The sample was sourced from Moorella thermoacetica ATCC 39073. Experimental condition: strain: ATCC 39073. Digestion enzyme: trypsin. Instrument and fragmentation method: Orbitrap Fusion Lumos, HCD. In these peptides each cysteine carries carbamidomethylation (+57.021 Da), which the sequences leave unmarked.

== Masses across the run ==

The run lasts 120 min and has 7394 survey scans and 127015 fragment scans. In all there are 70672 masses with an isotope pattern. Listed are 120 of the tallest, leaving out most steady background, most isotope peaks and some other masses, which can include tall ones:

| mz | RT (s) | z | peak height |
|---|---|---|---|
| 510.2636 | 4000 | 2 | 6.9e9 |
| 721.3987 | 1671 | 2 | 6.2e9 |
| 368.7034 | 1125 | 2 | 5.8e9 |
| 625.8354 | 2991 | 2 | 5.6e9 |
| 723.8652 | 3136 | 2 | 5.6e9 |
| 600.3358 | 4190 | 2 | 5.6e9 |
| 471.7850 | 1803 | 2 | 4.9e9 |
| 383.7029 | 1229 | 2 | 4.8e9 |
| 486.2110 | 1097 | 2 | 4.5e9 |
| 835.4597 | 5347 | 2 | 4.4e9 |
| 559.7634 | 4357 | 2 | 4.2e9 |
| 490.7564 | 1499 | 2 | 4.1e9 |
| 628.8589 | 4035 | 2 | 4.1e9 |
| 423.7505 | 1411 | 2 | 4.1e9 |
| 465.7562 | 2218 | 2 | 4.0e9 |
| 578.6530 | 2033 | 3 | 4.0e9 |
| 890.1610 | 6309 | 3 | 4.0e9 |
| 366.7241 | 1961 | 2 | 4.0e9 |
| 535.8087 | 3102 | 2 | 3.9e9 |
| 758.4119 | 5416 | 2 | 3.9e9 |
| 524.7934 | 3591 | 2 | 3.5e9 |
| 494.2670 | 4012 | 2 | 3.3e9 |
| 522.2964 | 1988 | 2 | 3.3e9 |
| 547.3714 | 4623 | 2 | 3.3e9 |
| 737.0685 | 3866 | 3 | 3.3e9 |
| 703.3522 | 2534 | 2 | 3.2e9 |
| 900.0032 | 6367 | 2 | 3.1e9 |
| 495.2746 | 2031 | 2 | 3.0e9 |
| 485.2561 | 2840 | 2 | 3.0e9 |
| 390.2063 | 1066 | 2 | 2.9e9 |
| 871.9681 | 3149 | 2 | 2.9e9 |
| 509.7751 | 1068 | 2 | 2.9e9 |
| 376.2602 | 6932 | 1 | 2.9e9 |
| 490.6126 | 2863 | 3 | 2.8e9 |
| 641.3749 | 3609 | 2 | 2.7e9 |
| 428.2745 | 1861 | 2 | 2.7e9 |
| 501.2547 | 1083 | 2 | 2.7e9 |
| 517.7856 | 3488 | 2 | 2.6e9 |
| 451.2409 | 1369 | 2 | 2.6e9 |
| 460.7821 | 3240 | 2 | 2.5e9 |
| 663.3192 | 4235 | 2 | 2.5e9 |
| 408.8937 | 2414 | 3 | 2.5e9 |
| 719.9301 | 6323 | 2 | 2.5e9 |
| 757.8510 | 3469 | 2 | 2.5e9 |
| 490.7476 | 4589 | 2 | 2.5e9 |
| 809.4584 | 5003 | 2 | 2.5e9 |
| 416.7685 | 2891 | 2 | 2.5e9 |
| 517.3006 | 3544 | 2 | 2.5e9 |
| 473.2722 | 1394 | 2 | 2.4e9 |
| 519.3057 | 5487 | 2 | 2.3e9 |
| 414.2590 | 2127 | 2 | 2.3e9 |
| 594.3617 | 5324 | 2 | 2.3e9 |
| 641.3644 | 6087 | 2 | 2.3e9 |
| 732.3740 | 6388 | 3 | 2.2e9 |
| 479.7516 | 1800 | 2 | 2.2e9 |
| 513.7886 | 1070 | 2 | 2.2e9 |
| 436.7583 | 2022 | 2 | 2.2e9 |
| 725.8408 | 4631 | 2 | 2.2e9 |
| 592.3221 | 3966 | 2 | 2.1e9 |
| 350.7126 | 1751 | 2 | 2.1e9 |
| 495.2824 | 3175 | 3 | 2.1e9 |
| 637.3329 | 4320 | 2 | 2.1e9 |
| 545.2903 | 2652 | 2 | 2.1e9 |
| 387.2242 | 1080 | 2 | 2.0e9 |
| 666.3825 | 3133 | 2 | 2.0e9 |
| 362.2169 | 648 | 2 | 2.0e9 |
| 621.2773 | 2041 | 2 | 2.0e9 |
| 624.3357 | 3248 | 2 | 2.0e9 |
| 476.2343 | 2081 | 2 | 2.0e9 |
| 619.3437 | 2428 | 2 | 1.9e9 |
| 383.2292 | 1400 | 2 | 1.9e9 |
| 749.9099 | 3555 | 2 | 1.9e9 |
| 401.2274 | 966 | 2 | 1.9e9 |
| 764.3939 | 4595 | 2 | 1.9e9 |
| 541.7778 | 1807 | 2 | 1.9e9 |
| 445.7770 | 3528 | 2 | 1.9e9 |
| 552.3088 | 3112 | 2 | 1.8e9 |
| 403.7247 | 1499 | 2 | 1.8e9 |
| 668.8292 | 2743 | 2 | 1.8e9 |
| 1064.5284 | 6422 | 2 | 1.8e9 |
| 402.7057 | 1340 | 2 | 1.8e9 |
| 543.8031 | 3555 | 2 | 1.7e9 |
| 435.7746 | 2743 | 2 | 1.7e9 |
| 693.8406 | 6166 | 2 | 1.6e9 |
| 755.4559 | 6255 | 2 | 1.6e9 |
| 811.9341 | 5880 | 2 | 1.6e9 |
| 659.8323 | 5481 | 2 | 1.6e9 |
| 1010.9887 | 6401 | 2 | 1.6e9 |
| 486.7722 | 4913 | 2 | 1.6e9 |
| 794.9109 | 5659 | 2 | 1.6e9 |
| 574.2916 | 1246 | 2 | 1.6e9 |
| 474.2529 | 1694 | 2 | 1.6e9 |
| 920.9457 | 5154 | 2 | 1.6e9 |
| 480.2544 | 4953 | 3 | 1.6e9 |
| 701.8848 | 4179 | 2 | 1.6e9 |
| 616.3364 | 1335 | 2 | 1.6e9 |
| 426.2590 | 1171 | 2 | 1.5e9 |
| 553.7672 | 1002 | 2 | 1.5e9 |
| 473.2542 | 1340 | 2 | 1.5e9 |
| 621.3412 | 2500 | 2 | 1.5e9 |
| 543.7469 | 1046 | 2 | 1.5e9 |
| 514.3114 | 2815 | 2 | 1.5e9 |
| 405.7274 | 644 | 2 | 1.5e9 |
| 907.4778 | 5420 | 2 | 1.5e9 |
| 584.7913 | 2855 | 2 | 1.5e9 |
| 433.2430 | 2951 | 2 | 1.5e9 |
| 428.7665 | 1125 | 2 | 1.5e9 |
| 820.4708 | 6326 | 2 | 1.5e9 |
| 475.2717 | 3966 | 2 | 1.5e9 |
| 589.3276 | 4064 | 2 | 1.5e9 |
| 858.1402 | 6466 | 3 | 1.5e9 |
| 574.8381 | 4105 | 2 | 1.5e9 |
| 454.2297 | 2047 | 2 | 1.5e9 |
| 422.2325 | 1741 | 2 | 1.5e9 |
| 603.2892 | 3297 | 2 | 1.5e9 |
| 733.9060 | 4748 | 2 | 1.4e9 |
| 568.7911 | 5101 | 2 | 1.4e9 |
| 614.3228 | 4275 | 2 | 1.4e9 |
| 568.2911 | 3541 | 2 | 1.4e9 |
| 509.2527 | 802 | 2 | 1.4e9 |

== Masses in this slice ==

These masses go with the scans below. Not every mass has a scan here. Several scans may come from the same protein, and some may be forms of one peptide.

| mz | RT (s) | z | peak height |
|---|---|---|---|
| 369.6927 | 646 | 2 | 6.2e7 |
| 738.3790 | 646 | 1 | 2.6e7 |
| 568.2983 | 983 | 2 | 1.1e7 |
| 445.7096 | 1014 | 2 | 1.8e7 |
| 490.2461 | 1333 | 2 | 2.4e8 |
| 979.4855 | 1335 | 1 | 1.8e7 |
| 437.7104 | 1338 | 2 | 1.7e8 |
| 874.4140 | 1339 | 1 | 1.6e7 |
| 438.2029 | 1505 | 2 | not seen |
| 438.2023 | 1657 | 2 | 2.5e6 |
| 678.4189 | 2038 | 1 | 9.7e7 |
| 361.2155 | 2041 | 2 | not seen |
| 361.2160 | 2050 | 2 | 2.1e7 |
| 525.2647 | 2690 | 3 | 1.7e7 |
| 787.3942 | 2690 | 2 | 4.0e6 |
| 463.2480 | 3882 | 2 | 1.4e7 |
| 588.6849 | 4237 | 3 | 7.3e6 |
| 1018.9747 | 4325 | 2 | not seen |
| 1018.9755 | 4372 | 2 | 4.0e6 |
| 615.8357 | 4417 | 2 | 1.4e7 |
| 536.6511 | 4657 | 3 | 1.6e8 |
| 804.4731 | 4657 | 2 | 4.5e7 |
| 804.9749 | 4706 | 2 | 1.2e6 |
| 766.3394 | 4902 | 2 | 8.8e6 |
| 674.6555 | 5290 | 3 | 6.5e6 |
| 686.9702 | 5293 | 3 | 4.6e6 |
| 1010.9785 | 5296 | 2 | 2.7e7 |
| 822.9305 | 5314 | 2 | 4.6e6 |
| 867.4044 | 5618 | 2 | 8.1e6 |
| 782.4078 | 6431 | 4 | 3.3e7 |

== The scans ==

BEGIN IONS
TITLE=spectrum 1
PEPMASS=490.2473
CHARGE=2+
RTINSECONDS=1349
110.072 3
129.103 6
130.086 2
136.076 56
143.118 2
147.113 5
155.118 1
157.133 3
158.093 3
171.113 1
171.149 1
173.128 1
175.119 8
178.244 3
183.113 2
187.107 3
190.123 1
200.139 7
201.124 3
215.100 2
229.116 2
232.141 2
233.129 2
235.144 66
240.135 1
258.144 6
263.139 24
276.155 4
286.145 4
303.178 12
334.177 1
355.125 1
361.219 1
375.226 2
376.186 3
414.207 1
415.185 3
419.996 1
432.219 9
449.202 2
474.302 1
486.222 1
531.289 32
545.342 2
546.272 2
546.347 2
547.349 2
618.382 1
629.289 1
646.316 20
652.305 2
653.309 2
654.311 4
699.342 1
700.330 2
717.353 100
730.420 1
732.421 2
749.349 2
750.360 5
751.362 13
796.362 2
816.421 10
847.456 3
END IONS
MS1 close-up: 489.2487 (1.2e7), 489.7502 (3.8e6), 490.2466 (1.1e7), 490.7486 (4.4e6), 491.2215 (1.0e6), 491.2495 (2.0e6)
Fragment assignments: y1 at 175.12; y2 at 232.14; y3 at 303.18; y4 at 432.22; y5 at 531.29; y6 at 646.32; y7 at 717.35; y8 at 816.42; b2 at 263.14; b3 at 334.18; b4 at 449.20; y1-NH3 at 158.09; y4-H2O at 414.21; y6-NH3 at 629.29; y7-H2O at 699.34; y7-NH3 at 700.33; a2 at 235.14; int(VA-CO) at 143.12; int(VA) at 171.11; int(ADVE) at 415.19; imm. Y at 136.08
Best candidate: YVADVEAGR
Chance of being right: 99%
Runners-up: -
From: ArCR (Moth_1866, Q2RHC3)
Apparently also in the isolation window: MDNAAIVSR/2 at m/z 488.75, with y3 at 361.22; y4 at 474.30; y5 at 545.34; y7 at 730.42

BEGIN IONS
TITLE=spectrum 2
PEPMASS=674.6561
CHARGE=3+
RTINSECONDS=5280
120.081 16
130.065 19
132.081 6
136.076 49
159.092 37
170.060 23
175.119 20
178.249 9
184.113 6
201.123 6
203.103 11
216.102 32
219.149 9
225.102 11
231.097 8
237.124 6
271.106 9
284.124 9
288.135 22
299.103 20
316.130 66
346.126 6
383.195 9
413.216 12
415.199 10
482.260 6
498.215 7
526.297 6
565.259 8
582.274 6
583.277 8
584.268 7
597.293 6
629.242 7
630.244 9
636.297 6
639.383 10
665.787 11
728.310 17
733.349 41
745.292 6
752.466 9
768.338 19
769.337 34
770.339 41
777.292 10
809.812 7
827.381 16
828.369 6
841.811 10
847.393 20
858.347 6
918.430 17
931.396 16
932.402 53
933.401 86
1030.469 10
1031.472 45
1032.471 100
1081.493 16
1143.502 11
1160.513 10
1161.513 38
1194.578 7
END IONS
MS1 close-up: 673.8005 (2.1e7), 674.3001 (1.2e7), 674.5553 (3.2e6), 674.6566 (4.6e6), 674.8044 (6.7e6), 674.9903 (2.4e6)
Fragment assignments: y1 at 175.12; y4 at 565.26; y5 at 636.30; y6 at 733.35; y7 at 847.39; y8 at 918.43; y9 at 1081.49; y10 at 1194.58; b2 at 231.10; b3 at 346.13; b6 at 629.24; b7 at 728.31; b8 at 827.38; a2 at 203.10; int(PDA) at 284.12; int(PDAV) at 383.20; int(PDAVV) at 482.26; imm. Y at 136.08; b6 M+1 at 630.24
Best candidate: TEDPDAVVIYANPAQMMR as its M+1 isotope
Chance of being right: 99%
Runners-up: -
From: ArCR (Moth_1866, Q2RHC3)

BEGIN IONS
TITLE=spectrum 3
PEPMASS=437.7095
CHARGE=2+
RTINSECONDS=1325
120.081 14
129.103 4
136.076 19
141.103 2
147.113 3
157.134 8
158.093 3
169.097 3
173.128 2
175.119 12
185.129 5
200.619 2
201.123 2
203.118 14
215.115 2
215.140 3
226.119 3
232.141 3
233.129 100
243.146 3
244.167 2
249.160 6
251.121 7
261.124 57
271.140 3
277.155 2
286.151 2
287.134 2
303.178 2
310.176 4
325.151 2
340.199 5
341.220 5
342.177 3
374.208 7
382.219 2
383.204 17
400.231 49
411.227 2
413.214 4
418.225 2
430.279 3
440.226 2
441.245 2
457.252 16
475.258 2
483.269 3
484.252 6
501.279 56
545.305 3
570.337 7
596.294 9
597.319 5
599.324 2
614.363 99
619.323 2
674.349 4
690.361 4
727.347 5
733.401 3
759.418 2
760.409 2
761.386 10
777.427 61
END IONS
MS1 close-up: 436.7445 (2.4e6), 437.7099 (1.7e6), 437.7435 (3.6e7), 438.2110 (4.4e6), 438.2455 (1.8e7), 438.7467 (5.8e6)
Fragment assignments: y1 at 147.11; y2 at 310.18; y3 at 411.23; y6 at 727.35; y1-H2O at 129.10; a2 at 251.12; imm. F at 120.08; imm. Y at 136.08
Best candidate: FMANTYK
Chance of being right: 90%
Runners-up: -
From: ArCR (Moth_1866, Q2RHC3)

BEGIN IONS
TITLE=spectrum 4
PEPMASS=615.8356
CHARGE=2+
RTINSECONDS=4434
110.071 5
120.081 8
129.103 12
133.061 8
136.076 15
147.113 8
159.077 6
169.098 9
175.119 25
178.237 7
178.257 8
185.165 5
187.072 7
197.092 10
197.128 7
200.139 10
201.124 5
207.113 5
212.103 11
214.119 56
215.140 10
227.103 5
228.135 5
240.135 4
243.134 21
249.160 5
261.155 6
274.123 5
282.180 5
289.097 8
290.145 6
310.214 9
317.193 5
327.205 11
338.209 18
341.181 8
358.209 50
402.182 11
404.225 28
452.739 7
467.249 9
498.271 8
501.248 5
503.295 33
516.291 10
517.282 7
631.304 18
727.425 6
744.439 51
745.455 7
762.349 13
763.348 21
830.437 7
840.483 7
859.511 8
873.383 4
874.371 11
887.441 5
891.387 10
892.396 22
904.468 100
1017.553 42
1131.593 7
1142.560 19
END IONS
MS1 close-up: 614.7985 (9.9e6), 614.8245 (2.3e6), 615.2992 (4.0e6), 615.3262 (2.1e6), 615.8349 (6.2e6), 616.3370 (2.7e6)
Fragment assignments: y1 at 175.12; y3 at 317.19; y4 at 404.23; y5 at 503.30; y7 at 744.44; y8 at 904.47; y8(2+) at 452.74; y9 at 1017.55; y10 at 1131.59; b2 at 214.12; b3 at 327.21; y8-NH3 at 887.44; b2-NH3 at 197.09; int(SA) at 159.08; int(NI-CO) at 200.14; int(NI) at 228.14; int(IC) at 274.12; int(CQ) at 289.10; int(ICQ) at 402.18; int(CQLV) at 501.25
Best candidate: VNICQLVSAAR
Chance of being right: 99%
Runners-up: -
From: ArCR (Moth_1866, Q2RHC3)

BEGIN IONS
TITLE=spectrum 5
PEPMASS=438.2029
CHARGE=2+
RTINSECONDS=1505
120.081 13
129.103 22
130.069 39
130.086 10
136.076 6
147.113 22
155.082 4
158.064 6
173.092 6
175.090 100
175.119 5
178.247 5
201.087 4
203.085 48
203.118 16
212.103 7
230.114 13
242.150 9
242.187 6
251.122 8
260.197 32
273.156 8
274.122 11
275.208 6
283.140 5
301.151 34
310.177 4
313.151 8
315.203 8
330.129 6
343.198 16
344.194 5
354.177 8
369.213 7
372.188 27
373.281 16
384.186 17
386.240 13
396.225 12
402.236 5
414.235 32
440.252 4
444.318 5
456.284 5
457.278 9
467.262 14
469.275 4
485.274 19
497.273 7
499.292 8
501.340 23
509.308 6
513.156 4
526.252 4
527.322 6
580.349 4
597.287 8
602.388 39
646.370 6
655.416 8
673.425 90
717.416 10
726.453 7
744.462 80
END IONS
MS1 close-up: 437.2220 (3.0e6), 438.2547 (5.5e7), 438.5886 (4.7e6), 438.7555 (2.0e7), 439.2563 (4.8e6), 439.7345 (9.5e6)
Fragment assignments: y1 at 147.11; y2 at 310.18; y4 at 526.25; y5 at 597.29; y1-H2O at 129.10; y1-NH3 at 130.09; a2 at 251.12; imm. F at 120.08; imm. Y at 136.08
Best candidate: FMAN(+0.98)TYK
Chance of being right: 70%
Runners-up: -
From: ArCR (Moth_1866, Q2RHC3), if the peptide is right

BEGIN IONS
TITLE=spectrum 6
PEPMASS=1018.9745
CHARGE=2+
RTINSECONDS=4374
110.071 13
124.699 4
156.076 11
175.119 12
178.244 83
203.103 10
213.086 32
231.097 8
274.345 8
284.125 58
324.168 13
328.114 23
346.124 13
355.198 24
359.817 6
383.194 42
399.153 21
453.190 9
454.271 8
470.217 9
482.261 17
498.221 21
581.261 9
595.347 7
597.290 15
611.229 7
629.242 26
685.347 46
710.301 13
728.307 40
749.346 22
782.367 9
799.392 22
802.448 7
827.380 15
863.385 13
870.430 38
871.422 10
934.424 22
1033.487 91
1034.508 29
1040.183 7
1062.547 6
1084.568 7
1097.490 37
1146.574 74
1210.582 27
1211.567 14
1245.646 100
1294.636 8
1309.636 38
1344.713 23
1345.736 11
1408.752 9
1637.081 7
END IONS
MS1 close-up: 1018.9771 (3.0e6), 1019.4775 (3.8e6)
Fragment assignments: y1 at 175.12; y3 at 453.19; y4 at 581.26; y6 at 749.35; y7 at 863.39; y8 at 934.42; y9 at 1097.49; y10 at 1210.58; y11 at 1309.64; b2 at 231.10; b3 at 346.12; b6 at 629.24; b7 at 728.31; b8 at 827.38; y6-CH4SO at 685.35; y7-CH4SO at 799.39; y8-CH4SO at 870.43; y9-CH4SO at 1033.49; y10-CH4SO at 1146.57; y11-CH4SO at 1245.65; y12-CH4SO at 1344.71; b2-H2O at 213.09; b3-H2O at 328.11; b6-H2O at 611.23; b7-H2O at 710.30; a2 at 203.10; int(PDA) at 284.13; int(PDAV) at 383.19; int(DPDA) at 399.15; int(PDAVV) at 482.26; int(PDAVVI) at 595.35
Best candidate: TEDPDAVVIYANPAQMM(+15.99)R
Chance of being right: 55%
Runners-up: TEDPDAVVIYANPAQM(+15.99)MR (confidence 45%)
Too few site-determining ions to place the modification firmly.
From: ArCR (Moth_1866, Q2RHC3)

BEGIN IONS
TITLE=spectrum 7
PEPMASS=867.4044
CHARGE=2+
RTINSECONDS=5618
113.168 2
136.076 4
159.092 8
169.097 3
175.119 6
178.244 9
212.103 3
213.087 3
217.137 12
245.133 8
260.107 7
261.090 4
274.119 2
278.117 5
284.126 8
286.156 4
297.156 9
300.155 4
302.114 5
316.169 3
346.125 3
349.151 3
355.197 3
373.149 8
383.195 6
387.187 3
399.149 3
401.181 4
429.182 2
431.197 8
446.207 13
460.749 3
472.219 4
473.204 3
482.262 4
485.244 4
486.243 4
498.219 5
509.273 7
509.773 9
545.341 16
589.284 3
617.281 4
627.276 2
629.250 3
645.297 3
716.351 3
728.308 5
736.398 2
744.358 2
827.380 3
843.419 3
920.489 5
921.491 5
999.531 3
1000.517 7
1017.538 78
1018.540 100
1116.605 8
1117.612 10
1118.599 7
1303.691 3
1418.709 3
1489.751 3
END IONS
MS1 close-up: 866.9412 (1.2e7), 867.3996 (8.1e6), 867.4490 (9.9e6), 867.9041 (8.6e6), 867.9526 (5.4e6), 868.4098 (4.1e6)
Fragment assignments: y2 at 278.12; y3 at 349.15; y4 at 446.21; b3 at 346.13; b7 at 728.31; b8 at 827.38; y2-H2O at 260.11; y2-NH3 at 261.09; y4-NH3 at 429.18; b2-H2O at 213.09; imm. Y at 136.08
Best candidate: TEDPDAVVIYANPAQM
Chance of being right: 90%
Runners-up: -
From: ArCR (Moth_1866, Q2RHC3)

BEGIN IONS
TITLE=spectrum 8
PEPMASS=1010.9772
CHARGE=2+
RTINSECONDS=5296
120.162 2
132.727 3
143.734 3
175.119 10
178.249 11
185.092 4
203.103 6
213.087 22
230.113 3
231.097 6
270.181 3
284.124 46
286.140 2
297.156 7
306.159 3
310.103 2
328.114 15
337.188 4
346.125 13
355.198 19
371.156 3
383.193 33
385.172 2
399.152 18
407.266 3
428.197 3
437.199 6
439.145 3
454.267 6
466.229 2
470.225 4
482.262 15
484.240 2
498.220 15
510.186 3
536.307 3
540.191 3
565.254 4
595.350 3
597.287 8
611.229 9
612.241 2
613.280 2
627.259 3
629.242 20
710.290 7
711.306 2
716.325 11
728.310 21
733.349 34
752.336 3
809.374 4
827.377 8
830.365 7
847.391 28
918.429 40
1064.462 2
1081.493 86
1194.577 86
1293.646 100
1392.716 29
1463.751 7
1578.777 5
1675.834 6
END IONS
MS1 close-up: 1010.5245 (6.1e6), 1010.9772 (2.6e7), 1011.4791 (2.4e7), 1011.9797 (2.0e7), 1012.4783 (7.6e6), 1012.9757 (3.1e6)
Compared with scan 7, the neutral mass is about 287.15 Da heavier. The peaks in common include that scan's b3, b7 and b8. Shifted by that mass: that scan's y2 to 565.25 (y4 here), y4 to 733.35 (y6 here).
Fragment assignments: y1 at 175.12; y2 at 306.16; y3 at 437.20; y4 at 565.25; y6 at 733.35; y7 at 847.39; y8 at 918.43; y9 at 1081.49; y10 at 1194.58; y11 at 1293.65; y12 at 1392.72; y13 at 1463.75; y14 at 1578.78; y15 at 1675.83; b2 at 231.10; b3 at 346.13; b6 at 629.24; b7 at 728.31; b8 at 827.38; y6-NH3 at 716.33; y7-NH3 at 830.37; y9-NH3 at 1064.46; b2-H2O at 213.09; b3-H2O at 328.11; b5-H2O at 540.19; b6-H2O at 611.23; b8-H2O at 809.37; a2 at 203.10; int(AVV) at 270.18; int(PDA) at 284.12; int(DAV) at 286.14; int(PAQ) at 297.16; int(PDAV) at 383.19; int(DPDA) at 399.15; int(PAQM) at 428.20; int(PDAVV) at 482.26
Best candidate: TEDPDAVVIYANPAQMMR
Chance of being right: 99%
Runners-up: -
From: ArCR (Moth_1866, Q2RHC3)

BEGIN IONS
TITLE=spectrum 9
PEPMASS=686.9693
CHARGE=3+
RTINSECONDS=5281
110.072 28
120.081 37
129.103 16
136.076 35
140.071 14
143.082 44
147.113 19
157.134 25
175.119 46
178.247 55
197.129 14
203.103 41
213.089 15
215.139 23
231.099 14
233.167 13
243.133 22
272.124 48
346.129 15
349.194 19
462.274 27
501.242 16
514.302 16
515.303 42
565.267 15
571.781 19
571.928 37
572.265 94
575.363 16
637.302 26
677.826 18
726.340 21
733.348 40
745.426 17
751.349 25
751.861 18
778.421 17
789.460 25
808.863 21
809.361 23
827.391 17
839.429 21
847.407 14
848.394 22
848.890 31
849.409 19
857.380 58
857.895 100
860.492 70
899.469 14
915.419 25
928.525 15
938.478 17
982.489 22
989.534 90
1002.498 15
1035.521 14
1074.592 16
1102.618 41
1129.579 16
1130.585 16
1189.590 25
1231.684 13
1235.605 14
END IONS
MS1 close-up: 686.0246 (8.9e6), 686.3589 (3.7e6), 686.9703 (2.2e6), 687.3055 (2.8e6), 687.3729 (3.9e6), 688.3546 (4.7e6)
Fragment assignments: none
Best candidate: no confident match

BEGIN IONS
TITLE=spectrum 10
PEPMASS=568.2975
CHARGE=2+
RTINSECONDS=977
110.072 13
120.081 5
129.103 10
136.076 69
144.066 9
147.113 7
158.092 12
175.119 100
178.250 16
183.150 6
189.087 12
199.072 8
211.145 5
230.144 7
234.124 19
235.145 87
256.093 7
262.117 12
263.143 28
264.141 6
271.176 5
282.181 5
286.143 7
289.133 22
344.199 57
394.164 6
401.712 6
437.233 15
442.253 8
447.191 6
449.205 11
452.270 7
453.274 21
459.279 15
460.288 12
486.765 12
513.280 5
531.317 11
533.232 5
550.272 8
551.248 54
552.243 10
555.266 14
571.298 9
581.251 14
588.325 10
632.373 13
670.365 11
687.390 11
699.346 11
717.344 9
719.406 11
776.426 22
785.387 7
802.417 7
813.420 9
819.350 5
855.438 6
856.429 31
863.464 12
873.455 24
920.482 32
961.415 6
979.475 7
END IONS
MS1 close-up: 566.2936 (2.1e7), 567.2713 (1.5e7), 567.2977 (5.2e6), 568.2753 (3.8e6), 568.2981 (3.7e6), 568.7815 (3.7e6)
Relative to scan 1, the neutral mass is about 156.10 Da heavier. The peaks in common include that scan's b4 and y1. Shifted by that mass: scan 1's y3 to 459.28 (y4 here), y4 to 588.33 (y5 here), y5 to 687.39 (y6 here), y6 to 802.42 (y7 here), y7 to 873.46 (y8 here).
Fragment assignments: y1 at 175.12; y4 at 459.28; y5 at 588.33; y6 at 687.39; y6(2+) at 344.20; y7 at 802.42; y7(2+) at 401.71; y8 at 873.46; y8(2+) at 437.23; y9(2+) at 486.77; b4 at 449.21; y1-NH3 at 158.09; y4-NH3 at 442.25; y5-NH3 at 571.30; y6-NH3 at 670.37; y7-NH3 at 785.39; y8-H2O at 855.44; y8-NH3 at 856.43; a2 at 235.15; int(VAD) at 286.14; imm. Y at 136.08
Best candidate: YVADVEAGRR
Chance of being right: 99%
Runners-up: -
From: ArCR (Moth_1866, Q2RHC3)
Apparently also in the isolation window: DTGSGSTATIAR/2 at m/z 568.78, with y4 at 460.29; y6 at 632.37; y7 at 719.41; y8 at 776.43; y9 at 863.46; y10 at 920.48

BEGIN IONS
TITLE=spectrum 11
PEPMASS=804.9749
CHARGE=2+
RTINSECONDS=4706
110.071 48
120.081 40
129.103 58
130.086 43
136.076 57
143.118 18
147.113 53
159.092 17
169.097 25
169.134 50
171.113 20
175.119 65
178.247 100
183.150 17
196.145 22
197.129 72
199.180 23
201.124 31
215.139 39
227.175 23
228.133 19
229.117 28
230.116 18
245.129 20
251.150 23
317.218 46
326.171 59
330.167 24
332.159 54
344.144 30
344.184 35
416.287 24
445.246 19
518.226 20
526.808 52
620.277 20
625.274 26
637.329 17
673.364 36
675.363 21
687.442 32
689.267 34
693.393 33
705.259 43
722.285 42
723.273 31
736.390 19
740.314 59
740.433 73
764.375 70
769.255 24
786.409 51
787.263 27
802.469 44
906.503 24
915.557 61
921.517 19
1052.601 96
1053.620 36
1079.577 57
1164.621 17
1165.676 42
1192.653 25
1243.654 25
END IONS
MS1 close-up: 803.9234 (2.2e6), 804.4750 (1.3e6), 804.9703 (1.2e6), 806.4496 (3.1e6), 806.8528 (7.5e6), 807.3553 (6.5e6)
Fragment assignments: y1 at 147.11; y3 at 317.22; y4 at 416.29; y7 at 687.44; y8 at 802.47; y9 at 915.56; y10 at 1052.60; y10(2+) at 526.81; y11 at 1165.68; b2 at 215.14; b3 at 344.18; b6 at 693.39; b8 at 921.52; b10 at 1079.58; b11 at 1192.65; y1-H2O at 129.10; y1-NH3 at 130.09; b2-H2O at 197.13; b3-H2O at 326.17; int(TEV) at 330.17; imm. H at 110.07
Best candidate: LTEVLHLDTGIVGIK as its M+1 isotope
Chance of being right: 99%
Runners-up: -
From: ArCR (Moth_1866, Q2RHC3)

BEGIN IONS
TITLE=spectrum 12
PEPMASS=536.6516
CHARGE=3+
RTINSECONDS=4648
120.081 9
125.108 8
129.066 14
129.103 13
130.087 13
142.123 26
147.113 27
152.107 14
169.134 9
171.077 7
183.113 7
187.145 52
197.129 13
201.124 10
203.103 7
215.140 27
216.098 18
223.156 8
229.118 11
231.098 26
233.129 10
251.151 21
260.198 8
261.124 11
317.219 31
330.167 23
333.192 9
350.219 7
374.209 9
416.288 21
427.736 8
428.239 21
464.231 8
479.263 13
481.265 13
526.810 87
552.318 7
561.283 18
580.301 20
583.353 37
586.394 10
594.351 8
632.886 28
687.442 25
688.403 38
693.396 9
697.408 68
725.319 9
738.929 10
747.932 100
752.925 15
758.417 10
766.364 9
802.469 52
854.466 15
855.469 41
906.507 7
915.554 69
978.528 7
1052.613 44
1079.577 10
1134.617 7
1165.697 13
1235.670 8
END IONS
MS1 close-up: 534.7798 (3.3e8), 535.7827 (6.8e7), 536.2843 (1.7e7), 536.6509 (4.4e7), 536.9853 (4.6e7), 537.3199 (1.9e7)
Fragment assignments: y1 at 147.11; y2 at 260.20; y3 at 317.22; y4 at 416.29; y6 at 586.39; y7 at 687.44; y8 at 802.47; y9 at 915.55; y10 at 1052.61; y10(2+) at 526.81; y11 at 1165.70; y11(2+) at 583.35; y12(2+) at 632.89; y13(2+) at 697.41; y14(2+) at 747.93; b2 at 215.14; b6 at 693.40; b10 at 1079.58; y1-H2O at 129.10; y1-NH3 at 130.09; y13-H2O(2+) at 688.40; y14-H2O(2+) at 738.93; b2-H2O at 197.13; a2 at 187.15; int(EV-CO) at 201.12; int(TE-CO) at 203.10; int(LH-CO) at 223.16; int(EV) at 229.12; int(TE) at 231.10; int(LH) at 251.15; int(TEV) at 330.17; int(VLH) at 350.22; int(EVLH) at 479.26
Best candidate: LTEVLHLDTGIVGIK
Chance of being right: 99%
Runners-up: -
From: ArCR (Moth_1866, Q2RHC3)

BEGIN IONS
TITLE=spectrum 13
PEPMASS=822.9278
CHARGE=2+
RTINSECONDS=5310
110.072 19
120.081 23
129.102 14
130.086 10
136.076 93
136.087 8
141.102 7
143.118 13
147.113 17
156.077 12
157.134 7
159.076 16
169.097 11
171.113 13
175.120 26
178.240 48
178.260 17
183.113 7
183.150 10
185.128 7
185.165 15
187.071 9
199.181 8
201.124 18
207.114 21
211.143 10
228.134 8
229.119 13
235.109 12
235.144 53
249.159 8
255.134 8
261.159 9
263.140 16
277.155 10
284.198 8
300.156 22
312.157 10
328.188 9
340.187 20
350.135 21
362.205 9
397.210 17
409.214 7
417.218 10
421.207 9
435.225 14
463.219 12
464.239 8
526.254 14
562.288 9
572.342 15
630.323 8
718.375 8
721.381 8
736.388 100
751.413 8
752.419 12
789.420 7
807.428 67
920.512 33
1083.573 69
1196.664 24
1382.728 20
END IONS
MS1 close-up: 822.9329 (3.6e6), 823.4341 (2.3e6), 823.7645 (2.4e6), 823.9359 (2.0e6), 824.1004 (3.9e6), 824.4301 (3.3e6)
Fragment assignments: y1 at 147.11; y3 at 397.21; y4 at 526.25; y6 at 736.39; y7 at 807.43; y8 at 920.51; y9 at 1083.57; y10 at 1196.66; y12 at 1382.73; b2 at 263.14; b5 at 562.29; y1-H2O at 129.10; y1-NH3 at 130.09; y6-H2O at 718.38; y7-H2O at 789.42; a2 at 235.14; int(AP-CO) at 141.10; int(AI-CO) at 157.13; int(DA-CO) at 159.08; int(AP) at 169.10; int(PL-CO) at 183.15; int(AI) at 185.13; int(DA) at 187.07; int(PL) at 211.14; int(IY-CO) at 249.16; int(IY) at 277.16; int(DAI) at 300.16; int(PLE) at 340.19; int(YDA) at 350.14; int(YDAI) at 463.22; imm. Y at 136.08
Best candidate: VYDAIYIAPLESYK
Chance of being right: 99%
Runners-up: -
From: ArCR (Moth_1866, Q2RHC3)

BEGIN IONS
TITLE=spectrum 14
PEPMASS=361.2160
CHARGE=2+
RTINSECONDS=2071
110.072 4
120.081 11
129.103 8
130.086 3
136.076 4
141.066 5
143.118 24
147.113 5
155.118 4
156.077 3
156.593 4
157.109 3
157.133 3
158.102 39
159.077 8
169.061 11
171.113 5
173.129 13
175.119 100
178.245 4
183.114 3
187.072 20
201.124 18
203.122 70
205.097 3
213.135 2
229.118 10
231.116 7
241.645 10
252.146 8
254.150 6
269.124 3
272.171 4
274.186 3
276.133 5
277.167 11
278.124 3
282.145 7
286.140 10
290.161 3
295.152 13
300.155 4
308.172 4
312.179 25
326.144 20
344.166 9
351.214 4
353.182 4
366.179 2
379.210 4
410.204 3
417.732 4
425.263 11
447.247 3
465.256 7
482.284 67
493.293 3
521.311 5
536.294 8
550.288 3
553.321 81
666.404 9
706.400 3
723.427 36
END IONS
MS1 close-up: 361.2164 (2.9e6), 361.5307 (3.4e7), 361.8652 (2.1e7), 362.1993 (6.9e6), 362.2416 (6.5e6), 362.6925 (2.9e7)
Fragment assignments: none
Best candidate: no reliable match

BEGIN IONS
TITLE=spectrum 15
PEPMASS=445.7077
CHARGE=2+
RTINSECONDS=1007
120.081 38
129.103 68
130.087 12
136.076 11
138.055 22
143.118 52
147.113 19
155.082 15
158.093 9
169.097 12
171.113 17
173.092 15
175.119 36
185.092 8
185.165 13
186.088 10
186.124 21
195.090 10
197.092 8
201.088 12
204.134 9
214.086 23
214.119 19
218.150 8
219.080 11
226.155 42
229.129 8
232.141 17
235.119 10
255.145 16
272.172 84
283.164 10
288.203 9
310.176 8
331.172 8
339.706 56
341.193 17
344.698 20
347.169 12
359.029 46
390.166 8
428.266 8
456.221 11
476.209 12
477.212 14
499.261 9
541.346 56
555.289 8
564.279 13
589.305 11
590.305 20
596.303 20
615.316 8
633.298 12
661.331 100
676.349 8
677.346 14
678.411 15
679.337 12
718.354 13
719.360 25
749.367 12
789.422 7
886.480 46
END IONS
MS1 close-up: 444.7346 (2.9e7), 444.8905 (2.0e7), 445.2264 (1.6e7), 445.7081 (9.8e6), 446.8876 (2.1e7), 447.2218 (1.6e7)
Fragment assignments: y1 at 147.11; y2 at 310.18; y5 at 596.30; y1-H2O at 129.10; y1-NH3 at 130.09; y6-CH4SO at 679.34; imm. F at 120.08; imm. Y at 136.08
Best candidate: FM(+15.99)ANTYK
Chance of being right: 90%
Runners-up: -
From: ArCR (Moth_1866, Q2RHC3)
Apparently also in the isolation window: VAM(+15.99)EPKPYEPR/3 at m/z 444.89, with b2 at 171.11; y1 at 175.12; y2 at 272.17; y4 at 564.28; y5 at 661.33; y6 at 789.42; y7 at 886.48

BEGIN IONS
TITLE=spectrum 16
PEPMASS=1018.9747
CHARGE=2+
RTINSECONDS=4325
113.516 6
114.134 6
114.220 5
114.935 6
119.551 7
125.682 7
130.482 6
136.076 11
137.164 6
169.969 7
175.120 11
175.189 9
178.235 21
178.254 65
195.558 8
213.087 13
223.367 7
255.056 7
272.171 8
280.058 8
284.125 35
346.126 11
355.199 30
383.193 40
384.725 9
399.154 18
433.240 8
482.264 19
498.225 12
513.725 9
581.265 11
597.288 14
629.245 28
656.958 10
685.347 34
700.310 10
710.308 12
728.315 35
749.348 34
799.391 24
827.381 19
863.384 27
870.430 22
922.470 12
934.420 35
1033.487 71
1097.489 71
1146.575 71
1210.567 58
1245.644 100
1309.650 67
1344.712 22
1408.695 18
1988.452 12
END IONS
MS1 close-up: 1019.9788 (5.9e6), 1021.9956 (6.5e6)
Against scan 8, this peptide measures about 15.99 Da heavier. Shared peaks include scan 8's b3, b6, b7, b8 and y1. Shifted by that mass: that scan's y6 to 749.35, y7 to 863.38, y8 to 934.42, y9 to 1097.49, y10 to 1210.57.
Fragment assignments: y1 at 175.12; y6 at 749.35; y7 at 863.38; y8 at 934.42; y9 at 1097.49; y10 at 1210.57; y11 at 1309.65; y12 at 1408.70; b3 at 346.13; b6 at 629.25; b7 at 728.32; b8 at 827.38; y6-CH4SO at 685.35; y8-CH4SO at 870.43; y9-CH4SO at 1033.49; y10-CH4SO at 1146.58; y11-CH4SO at 1245.64; y12-CH4SO at 1344.71; b2-H2O at 213.09; b7-H2O at 710.31; b9-H2O at 922.47; a8 at 799.39; int(PDA) at 284.13; int(PDAV) at 383.19; int(DPDA) at 399.15; int(PDAVV) at 482.26; imm. Y at 136.08
Best candidate: TEDPDAVVIYANPAQMM(+15.99)R
Chance of being right: 50%
Runners-up: TEDPDAVVIYANPAQM(+15.99)MR (confidence 50%)
Too few site-determining ions to place the modification firmly.
From: ArCR (Moth_1866, Q2RHC3)

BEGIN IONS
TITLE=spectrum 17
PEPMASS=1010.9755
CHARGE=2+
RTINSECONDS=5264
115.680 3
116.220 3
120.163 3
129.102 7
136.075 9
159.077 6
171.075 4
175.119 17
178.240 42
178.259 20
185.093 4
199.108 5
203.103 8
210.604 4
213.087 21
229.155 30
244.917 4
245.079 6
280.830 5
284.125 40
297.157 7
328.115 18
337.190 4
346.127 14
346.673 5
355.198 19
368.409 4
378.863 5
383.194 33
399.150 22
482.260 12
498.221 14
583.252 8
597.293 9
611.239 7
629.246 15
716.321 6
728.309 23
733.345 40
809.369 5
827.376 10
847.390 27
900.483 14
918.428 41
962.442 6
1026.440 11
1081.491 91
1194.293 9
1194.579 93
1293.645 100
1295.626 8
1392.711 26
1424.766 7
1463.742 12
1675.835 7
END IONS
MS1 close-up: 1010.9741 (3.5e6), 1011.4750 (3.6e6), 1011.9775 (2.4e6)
Same precursor as scan 8. Recurring here: scan 8's y7, y8, y9, y10, y11, y12, y13 and y15.
Fragment assignments: y1 at 175.12; y6 at 733.35; y7 at 847.39; y8 at 918.43; y9 at 1081.49; y10 at 1194.58; y11 at 1293.65; y12 at 1392.71; y13 at 1463.74; y15 at 1675.84; b3 at 346.13; b6 at 629.25; b7 at 728.31; b8 at 827.38; y6-NH3 at 716.32; b2-H2O at 213.09; b3-H2O at 328.12; b8-H2O at 809.37; a2 at 203.10; int(ED) at 245.08; int(PDA) at 284.13; int(PAQ) at 297.16; int(PDAV) at 383.19; int(DPDA) at 399.15; int(PDAVV) at 482.26; imm. Y at 136.08
Best candidate: TEDPDAVVIYANPAQMMR
Chance of being right: 99%
Runners-up: -
From: ArCR (Moth_1866, Q2RHC3)

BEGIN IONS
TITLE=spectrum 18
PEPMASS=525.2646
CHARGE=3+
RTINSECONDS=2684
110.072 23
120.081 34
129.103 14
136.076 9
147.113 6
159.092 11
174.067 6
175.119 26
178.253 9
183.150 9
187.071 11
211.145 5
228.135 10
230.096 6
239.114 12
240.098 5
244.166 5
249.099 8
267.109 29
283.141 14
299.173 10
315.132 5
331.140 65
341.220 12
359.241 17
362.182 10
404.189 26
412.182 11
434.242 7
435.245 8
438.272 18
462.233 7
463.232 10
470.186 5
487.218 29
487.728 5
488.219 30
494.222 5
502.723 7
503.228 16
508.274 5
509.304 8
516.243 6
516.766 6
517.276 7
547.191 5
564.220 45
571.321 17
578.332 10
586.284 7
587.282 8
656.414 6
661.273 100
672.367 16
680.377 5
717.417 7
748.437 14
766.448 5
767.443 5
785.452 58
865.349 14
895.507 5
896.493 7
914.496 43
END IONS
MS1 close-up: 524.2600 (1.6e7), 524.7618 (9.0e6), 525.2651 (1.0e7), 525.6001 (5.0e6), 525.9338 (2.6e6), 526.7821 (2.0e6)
Fragment assignments: y1 at 175.12; y4 at 404.19; y5 at 564.22; y6 at 661.27; y6(2+) at 331.14; b7 at 766.45; y5-NH3 at 547.19; y11-NH3(2+) at 586.28; b2-H2O at 240.10; b5-H2O at 578.33; b7-H2O at 748.44; b8-H2O at 895.51; b8-NH3 at 896.49; imm. F at 120.08
Best candidate: EQKPIIGFPCGGDR
Chance of being right: 90%
Runners-up: -
From: ArCR (Moth_1866, Q2RHC3)
Apparently also in the isolation window: AGVAYVPGQEG/2 at m/z 524.26, with b3 at 228.14; b4 at 299.17; b5 at 462.23; y5 at 487.22

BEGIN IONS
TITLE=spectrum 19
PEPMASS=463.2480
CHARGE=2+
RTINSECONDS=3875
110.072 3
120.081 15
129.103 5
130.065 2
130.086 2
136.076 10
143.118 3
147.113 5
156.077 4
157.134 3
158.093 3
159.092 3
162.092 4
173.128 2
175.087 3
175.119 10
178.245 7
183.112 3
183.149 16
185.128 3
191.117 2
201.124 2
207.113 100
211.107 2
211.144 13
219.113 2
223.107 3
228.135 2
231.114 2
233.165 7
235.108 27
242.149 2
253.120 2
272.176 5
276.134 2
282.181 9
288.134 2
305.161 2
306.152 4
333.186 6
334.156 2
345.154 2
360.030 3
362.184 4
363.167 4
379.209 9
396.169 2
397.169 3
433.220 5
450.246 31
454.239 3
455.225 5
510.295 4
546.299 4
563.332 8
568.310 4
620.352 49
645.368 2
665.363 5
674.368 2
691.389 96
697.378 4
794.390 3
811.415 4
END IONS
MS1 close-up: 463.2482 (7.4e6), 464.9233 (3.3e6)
Fragment assignments: y1 at 175.12; y3 at 379.21; y4 at 450.25; y5 at 563.33; y6 at 620.35; y7 at 691.39; b2 at 235.11; b4 at 363.17; y1-NH3 at 158.09; y2-NH3 at 305.16; y3-NH3 at 362.18; y4-NH3 at 433.22; y5-NH3 at 546.30; y7-NH3 at 674.37; b3-H2O at 288.13; b4-H2O at 345.15; a2 at 207.11; precursor-H2O(2+) at 454.24; int(IA-CO) at 157.13; int(IA) at 185.13; int(FA-CO) at 191.12; int(FA) at 219.11; int(AGI) at 242.15; int(FAG) at 276.13; imm. F at 120.08
Best candidate: SFAGIAGFR
Chance of being right: 99%
Runners-up: -
From: DUF86 domain-containing protein (Moth_0179, Q2RM24)

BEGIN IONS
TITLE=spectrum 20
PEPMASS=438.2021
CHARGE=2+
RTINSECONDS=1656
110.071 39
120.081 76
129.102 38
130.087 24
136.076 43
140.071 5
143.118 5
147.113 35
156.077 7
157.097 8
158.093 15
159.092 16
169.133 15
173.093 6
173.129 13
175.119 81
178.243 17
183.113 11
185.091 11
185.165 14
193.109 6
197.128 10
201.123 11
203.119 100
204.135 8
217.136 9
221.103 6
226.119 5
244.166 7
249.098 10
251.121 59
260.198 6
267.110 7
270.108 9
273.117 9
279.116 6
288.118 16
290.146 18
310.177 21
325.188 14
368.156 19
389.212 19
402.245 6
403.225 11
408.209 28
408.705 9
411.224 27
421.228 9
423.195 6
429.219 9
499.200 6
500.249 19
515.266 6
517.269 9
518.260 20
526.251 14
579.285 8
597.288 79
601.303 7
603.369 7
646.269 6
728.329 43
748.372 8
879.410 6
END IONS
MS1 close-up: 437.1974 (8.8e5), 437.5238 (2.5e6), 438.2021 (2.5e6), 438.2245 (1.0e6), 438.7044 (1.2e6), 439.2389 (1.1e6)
Relative to scan 3, this peptide measures about 0.99 Da heavier. The peaks in common include scan 3's y1, y2 and y3. Shifted by that mass: that scan's y6 to 728.33.
Fragment assignments: y1 at 147.11; y2 at 310.18; y3 at 411.22; y4 at 526.25; y5 at 597.29; y6 at 728.33; b2 at 279.12; y1-H2O at 129.10; y1-NH3 at 130.09; y5-H2O(2+) at 290.15; a2 at 251.12; int(AN(+0.98)T-H2O) at 270.11; int(AN(+0.98)T) at 288.12; imm. F at 120.08; imm. Y at 136.08
Best candidate: FMAN(+0.98)TYK
Chance of being right: 99%
Runners-up: -
From: ArCR (Moth_1866, Q2RHC3)

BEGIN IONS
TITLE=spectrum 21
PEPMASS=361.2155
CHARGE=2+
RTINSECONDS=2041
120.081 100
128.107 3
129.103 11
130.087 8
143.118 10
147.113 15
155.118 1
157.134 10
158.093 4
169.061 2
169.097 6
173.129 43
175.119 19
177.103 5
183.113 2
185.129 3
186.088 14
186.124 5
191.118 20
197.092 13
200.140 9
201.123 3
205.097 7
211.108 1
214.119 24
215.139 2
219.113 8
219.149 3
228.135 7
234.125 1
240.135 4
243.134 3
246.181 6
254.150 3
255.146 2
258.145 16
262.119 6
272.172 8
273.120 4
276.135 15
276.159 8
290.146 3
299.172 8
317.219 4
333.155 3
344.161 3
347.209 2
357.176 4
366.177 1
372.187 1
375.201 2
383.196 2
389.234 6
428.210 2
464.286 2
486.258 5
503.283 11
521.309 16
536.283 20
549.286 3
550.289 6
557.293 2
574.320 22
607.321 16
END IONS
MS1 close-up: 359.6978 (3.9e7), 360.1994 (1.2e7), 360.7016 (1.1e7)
Fragment assignments: y1 at 147.11; y2 at 246.18; y3 at 317.22; y4 at 464.29; y5 at 521.31; b2 at 201.12; b3 at 258.15; y1-H2O at 129.10; y1-NH3 at 130.09; b2-H2O at 183.11; b3-H2O at 240.14; a2 at 173.13; int(GFA) at 276.14; int(GFAV) at 375.20; imm. F at 120.08
Best candidate: SIGFAVK
Chance of being right: 95%
Runners-up: -
From: ArCR (Moth_1866, Q2RHC3)

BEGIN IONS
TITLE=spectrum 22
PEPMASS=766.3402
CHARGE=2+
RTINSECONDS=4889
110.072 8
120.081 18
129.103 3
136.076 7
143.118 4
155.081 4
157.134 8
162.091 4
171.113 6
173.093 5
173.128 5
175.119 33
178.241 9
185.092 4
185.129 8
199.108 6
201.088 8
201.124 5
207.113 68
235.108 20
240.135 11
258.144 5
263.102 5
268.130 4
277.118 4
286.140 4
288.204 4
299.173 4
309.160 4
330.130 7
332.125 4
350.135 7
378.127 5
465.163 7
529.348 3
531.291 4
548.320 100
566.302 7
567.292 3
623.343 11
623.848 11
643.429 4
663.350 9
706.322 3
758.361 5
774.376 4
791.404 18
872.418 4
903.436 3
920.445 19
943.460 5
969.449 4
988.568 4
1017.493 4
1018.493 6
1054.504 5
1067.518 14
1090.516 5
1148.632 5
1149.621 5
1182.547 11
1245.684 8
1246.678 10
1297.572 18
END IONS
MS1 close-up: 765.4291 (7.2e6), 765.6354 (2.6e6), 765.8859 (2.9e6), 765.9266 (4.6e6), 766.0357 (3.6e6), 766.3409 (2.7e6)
Fragment assignments: y1 at 175.12; y2 at 288.20; y4 at 548.32; y5 at 663.35; y6 at 791.40; y7 at 920.45; y8 at 1067.52; y9 at 1182.55; y10 at 1297.57; b2 at 235.11; b3 at 350.14; b4 at 465.16; y4-NH3 at 531.29; y6-NH3 at 774.38; b3-H2O at 332.13; a2 at 207.11; int(FD) at 263.10; int(FE) at 277.12; int(FDD) at 378.13; imm. F at 120.08; imm. Y at 136.08
Best candidate: SFDDFEQDPYLR
Chance of being right: 99%
Runners-up: -
From: DUF86 domain-containing protein (Moth_0179, Q2RM24)

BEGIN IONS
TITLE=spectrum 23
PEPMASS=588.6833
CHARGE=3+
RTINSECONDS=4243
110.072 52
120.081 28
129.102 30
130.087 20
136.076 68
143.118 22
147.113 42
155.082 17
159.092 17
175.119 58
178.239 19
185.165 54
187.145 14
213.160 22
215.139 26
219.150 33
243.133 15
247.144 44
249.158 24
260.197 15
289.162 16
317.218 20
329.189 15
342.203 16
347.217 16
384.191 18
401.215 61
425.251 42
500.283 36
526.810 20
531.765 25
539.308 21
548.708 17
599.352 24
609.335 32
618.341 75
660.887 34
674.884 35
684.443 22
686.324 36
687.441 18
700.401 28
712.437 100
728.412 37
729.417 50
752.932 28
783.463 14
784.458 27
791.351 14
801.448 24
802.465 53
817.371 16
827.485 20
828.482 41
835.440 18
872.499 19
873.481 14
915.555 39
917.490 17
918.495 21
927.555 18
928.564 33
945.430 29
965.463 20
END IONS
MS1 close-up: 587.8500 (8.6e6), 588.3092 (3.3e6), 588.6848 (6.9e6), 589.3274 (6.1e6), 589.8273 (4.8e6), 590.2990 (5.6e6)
Compared with scan 12, this peptide measures about 156.10 Da heavier. Shared peaks include that scan's y1, y2, y3, y7, y8, y9 and y10(2+).
Fragment assignments: y1 at 147.11; y2 at 260.20; y3 at 317.22; y7 at 687.44; y8 at 802.47; y9 at 915.56; y10(2+) at 526.81; b4 at 500.28; b5 at 599.35; b6 at 712.44; b7(2+) at 425.25; b9(2+) at 539.31; b11(2+) at 618.34; b12(2+) at 674.88; b14(2+) at 752.93; y1-H2O at 129.10; y1-NH3 at 130.09; y8-H2O at 784.46; b11-H2O(2+) at 609.34; a6 at 684.44; int(EVL) at 342.20; imm. H at 110.07
Best candidate: RLTEVLHLDTGIVGIK
Chance of being right: 99%
Runners-up: -
From: ArCR (Moth_1866, Q2RHC3)

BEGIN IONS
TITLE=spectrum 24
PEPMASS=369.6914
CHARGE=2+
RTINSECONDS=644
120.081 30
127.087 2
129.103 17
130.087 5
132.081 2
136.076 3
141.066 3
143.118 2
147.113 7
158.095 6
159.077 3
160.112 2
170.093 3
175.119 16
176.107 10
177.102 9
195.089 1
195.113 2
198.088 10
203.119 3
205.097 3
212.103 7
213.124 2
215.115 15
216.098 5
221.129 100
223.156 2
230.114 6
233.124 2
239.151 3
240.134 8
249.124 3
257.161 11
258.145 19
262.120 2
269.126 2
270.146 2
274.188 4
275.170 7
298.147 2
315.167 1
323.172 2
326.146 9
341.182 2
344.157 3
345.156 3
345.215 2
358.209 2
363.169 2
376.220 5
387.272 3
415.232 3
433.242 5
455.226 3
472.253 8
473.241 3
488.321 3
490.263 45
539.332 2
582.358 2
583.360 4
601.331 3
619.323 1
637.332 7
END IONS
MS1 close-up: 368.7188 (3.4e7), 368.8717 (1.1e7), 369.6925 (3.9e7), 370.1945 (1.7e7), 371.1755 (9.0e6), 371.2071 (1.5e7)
Fragment assignments: y1 at 147.11; y2 at 275.17; y3 at 376.22; y4 at 433.24; y5 at 490.26; y6 at 637.33; b2 at 249.12; b4 at 363.17; y1-H2O at 129.10; y1-NH3 at 130.09; y2-H2O at 257.16; y2-NH3 at 258.15; y3-H2O at 358.21; y4-H2O at 415.23; y5-H2O at 472.25; y5-NH3 at 473.24; y6-H2O at 619.32; b4-H2O at 345.16; a2 at 221.13; int(GT-H2O) at 141.07; int(GT) at 159.08; int(FG-CO) at 177.10; int(GGT-H2O) at 198.09; int(FG) at 205.10; int(TQ-H2O) at 212.10; int(GGT) at 216.10; int(TQ) at 230.11; int(FGG) at 262.12; int(GGTQ) at 344.16; imm. F at 120.08
Best candidate: TFGGTQK
Chance of being right: 99%
Runners-up: -
From: ArCR (Moth_1866, Q2RHC3)

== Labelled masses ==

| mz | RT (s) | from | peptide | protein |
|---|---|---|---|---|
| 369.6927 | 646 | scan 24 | TFGGTQK | ArCR (Q2RHC3) |
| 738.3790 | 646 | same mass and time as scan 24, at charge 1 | TFGGTQK | ArCR (Q2RHC3) |
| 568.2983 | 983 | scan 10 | YVADVEAGRR | ArCR (Q2RHC3) |
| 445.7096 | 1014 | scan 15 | FM(+15.99)ANTYK | ArCR (Q2RHC3) |
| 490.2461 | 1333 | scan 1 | YVADVEAGR | ArCR (Q2RHC3) |
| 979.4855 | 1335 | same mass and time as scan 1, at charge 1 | YVADVEAGR | ArCR (Q2RHC3) |
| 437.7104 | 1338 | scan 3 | FMANTYK | ArCR (Q2RHC3) |
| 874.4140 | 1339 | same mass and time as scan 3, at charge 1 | FMANTYK | ArCR (Q2RHC3) |
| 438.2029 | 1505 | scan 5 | FMAN(+0.98)TYK (uncertain) | ArCR (Q2RHC3), if the peptide is right |
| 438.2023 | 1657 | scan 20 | FMAN(+0.98)TYK | ArCR (Q2RHC3) |
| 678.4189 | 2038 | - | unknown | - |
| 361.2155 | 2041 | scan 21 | SIGFAVK | ArCR (Q2RHC3) |
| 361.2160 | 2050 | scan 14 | unknown | - |
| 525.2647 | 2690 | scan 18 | EQKPIIGFPCGGDR | ArCR (Q2RHC3) |
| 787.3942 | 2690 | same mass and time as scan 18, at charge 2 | EQKPIIGFPCGGDR | ArCR (Q2RHC3) |
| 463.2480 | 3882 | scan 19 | SFAGIAGFR | DUF86 domain-containing protein (Q2RM24) |
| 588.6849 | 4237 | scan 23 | RLTEVLHLDTGIVGIK | ArCR (Q2RHC3) |
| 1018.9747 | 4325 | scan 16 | TEDPDAVVIYANPAQMM(+15.99)R (site uncertain) | ArCR (Q2RHC3) |
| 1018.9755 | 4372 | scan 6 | TEDPDAVVIYANPAQMM(+15.99)R (site uncertain) | ArCR (Q2RHC3) |
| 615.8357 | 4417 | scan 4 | VNICQLVSAAR | ArCR (Q2RHC3) |
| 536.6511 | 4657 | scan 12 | LTEVLHLDTGIVGIK | ArCR (Q2RHC3) |
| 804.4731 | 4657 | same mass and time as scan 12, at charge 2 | LTEVLHLDTGIVGIK | ArCR (Q2RHC3) |
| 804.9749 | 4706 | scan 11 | LTEVLHLDTGIVGIK as its M+1 isotope | ArCR (Q2RHC3) |
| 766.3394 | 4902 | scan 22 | SFDDFEQDPYLR | DUF86 domain-containing protein (Q2RM24) |
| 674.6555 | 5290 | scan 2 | TEDPDAVVIYANPAQMMR as its M+1 isotope | ArCR (Q2RHC3) |
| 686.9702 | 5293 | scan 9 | unknown | - |
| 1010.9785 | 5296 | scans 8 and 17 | TEDPDAVVIYANPAQMMR | ArCR (Q2RHC3) |
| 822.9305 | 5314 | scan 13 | VYDAIYIAPLESYK | ArCR (Q2RHC3) |
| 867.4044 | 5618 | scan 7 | TEDPDAVVIYANPAQM | ArCR (Q2RHC3) |
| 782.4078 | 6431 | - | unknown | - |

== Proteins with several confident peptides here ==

- Scans 1, 2, 3, 4, 6, 7, 8, 10, 11, 12, 13, 15, 16, 17, 18, 20, 21, 23 and 24: 12 peptides of ArCR (Moth_1866, Q2RHC3). These scans cover residues 12-27, 44-54, 95-111, 118-149 and 175-202 of its 258 residues. Scan 5 may belong here too.
- Scans 19 and 22: 2 peptides of DUF86 domain-containing protein (Moth_0179, Q2RM24). These scans cover residues 18-29 and 82-90 of its 128 residues.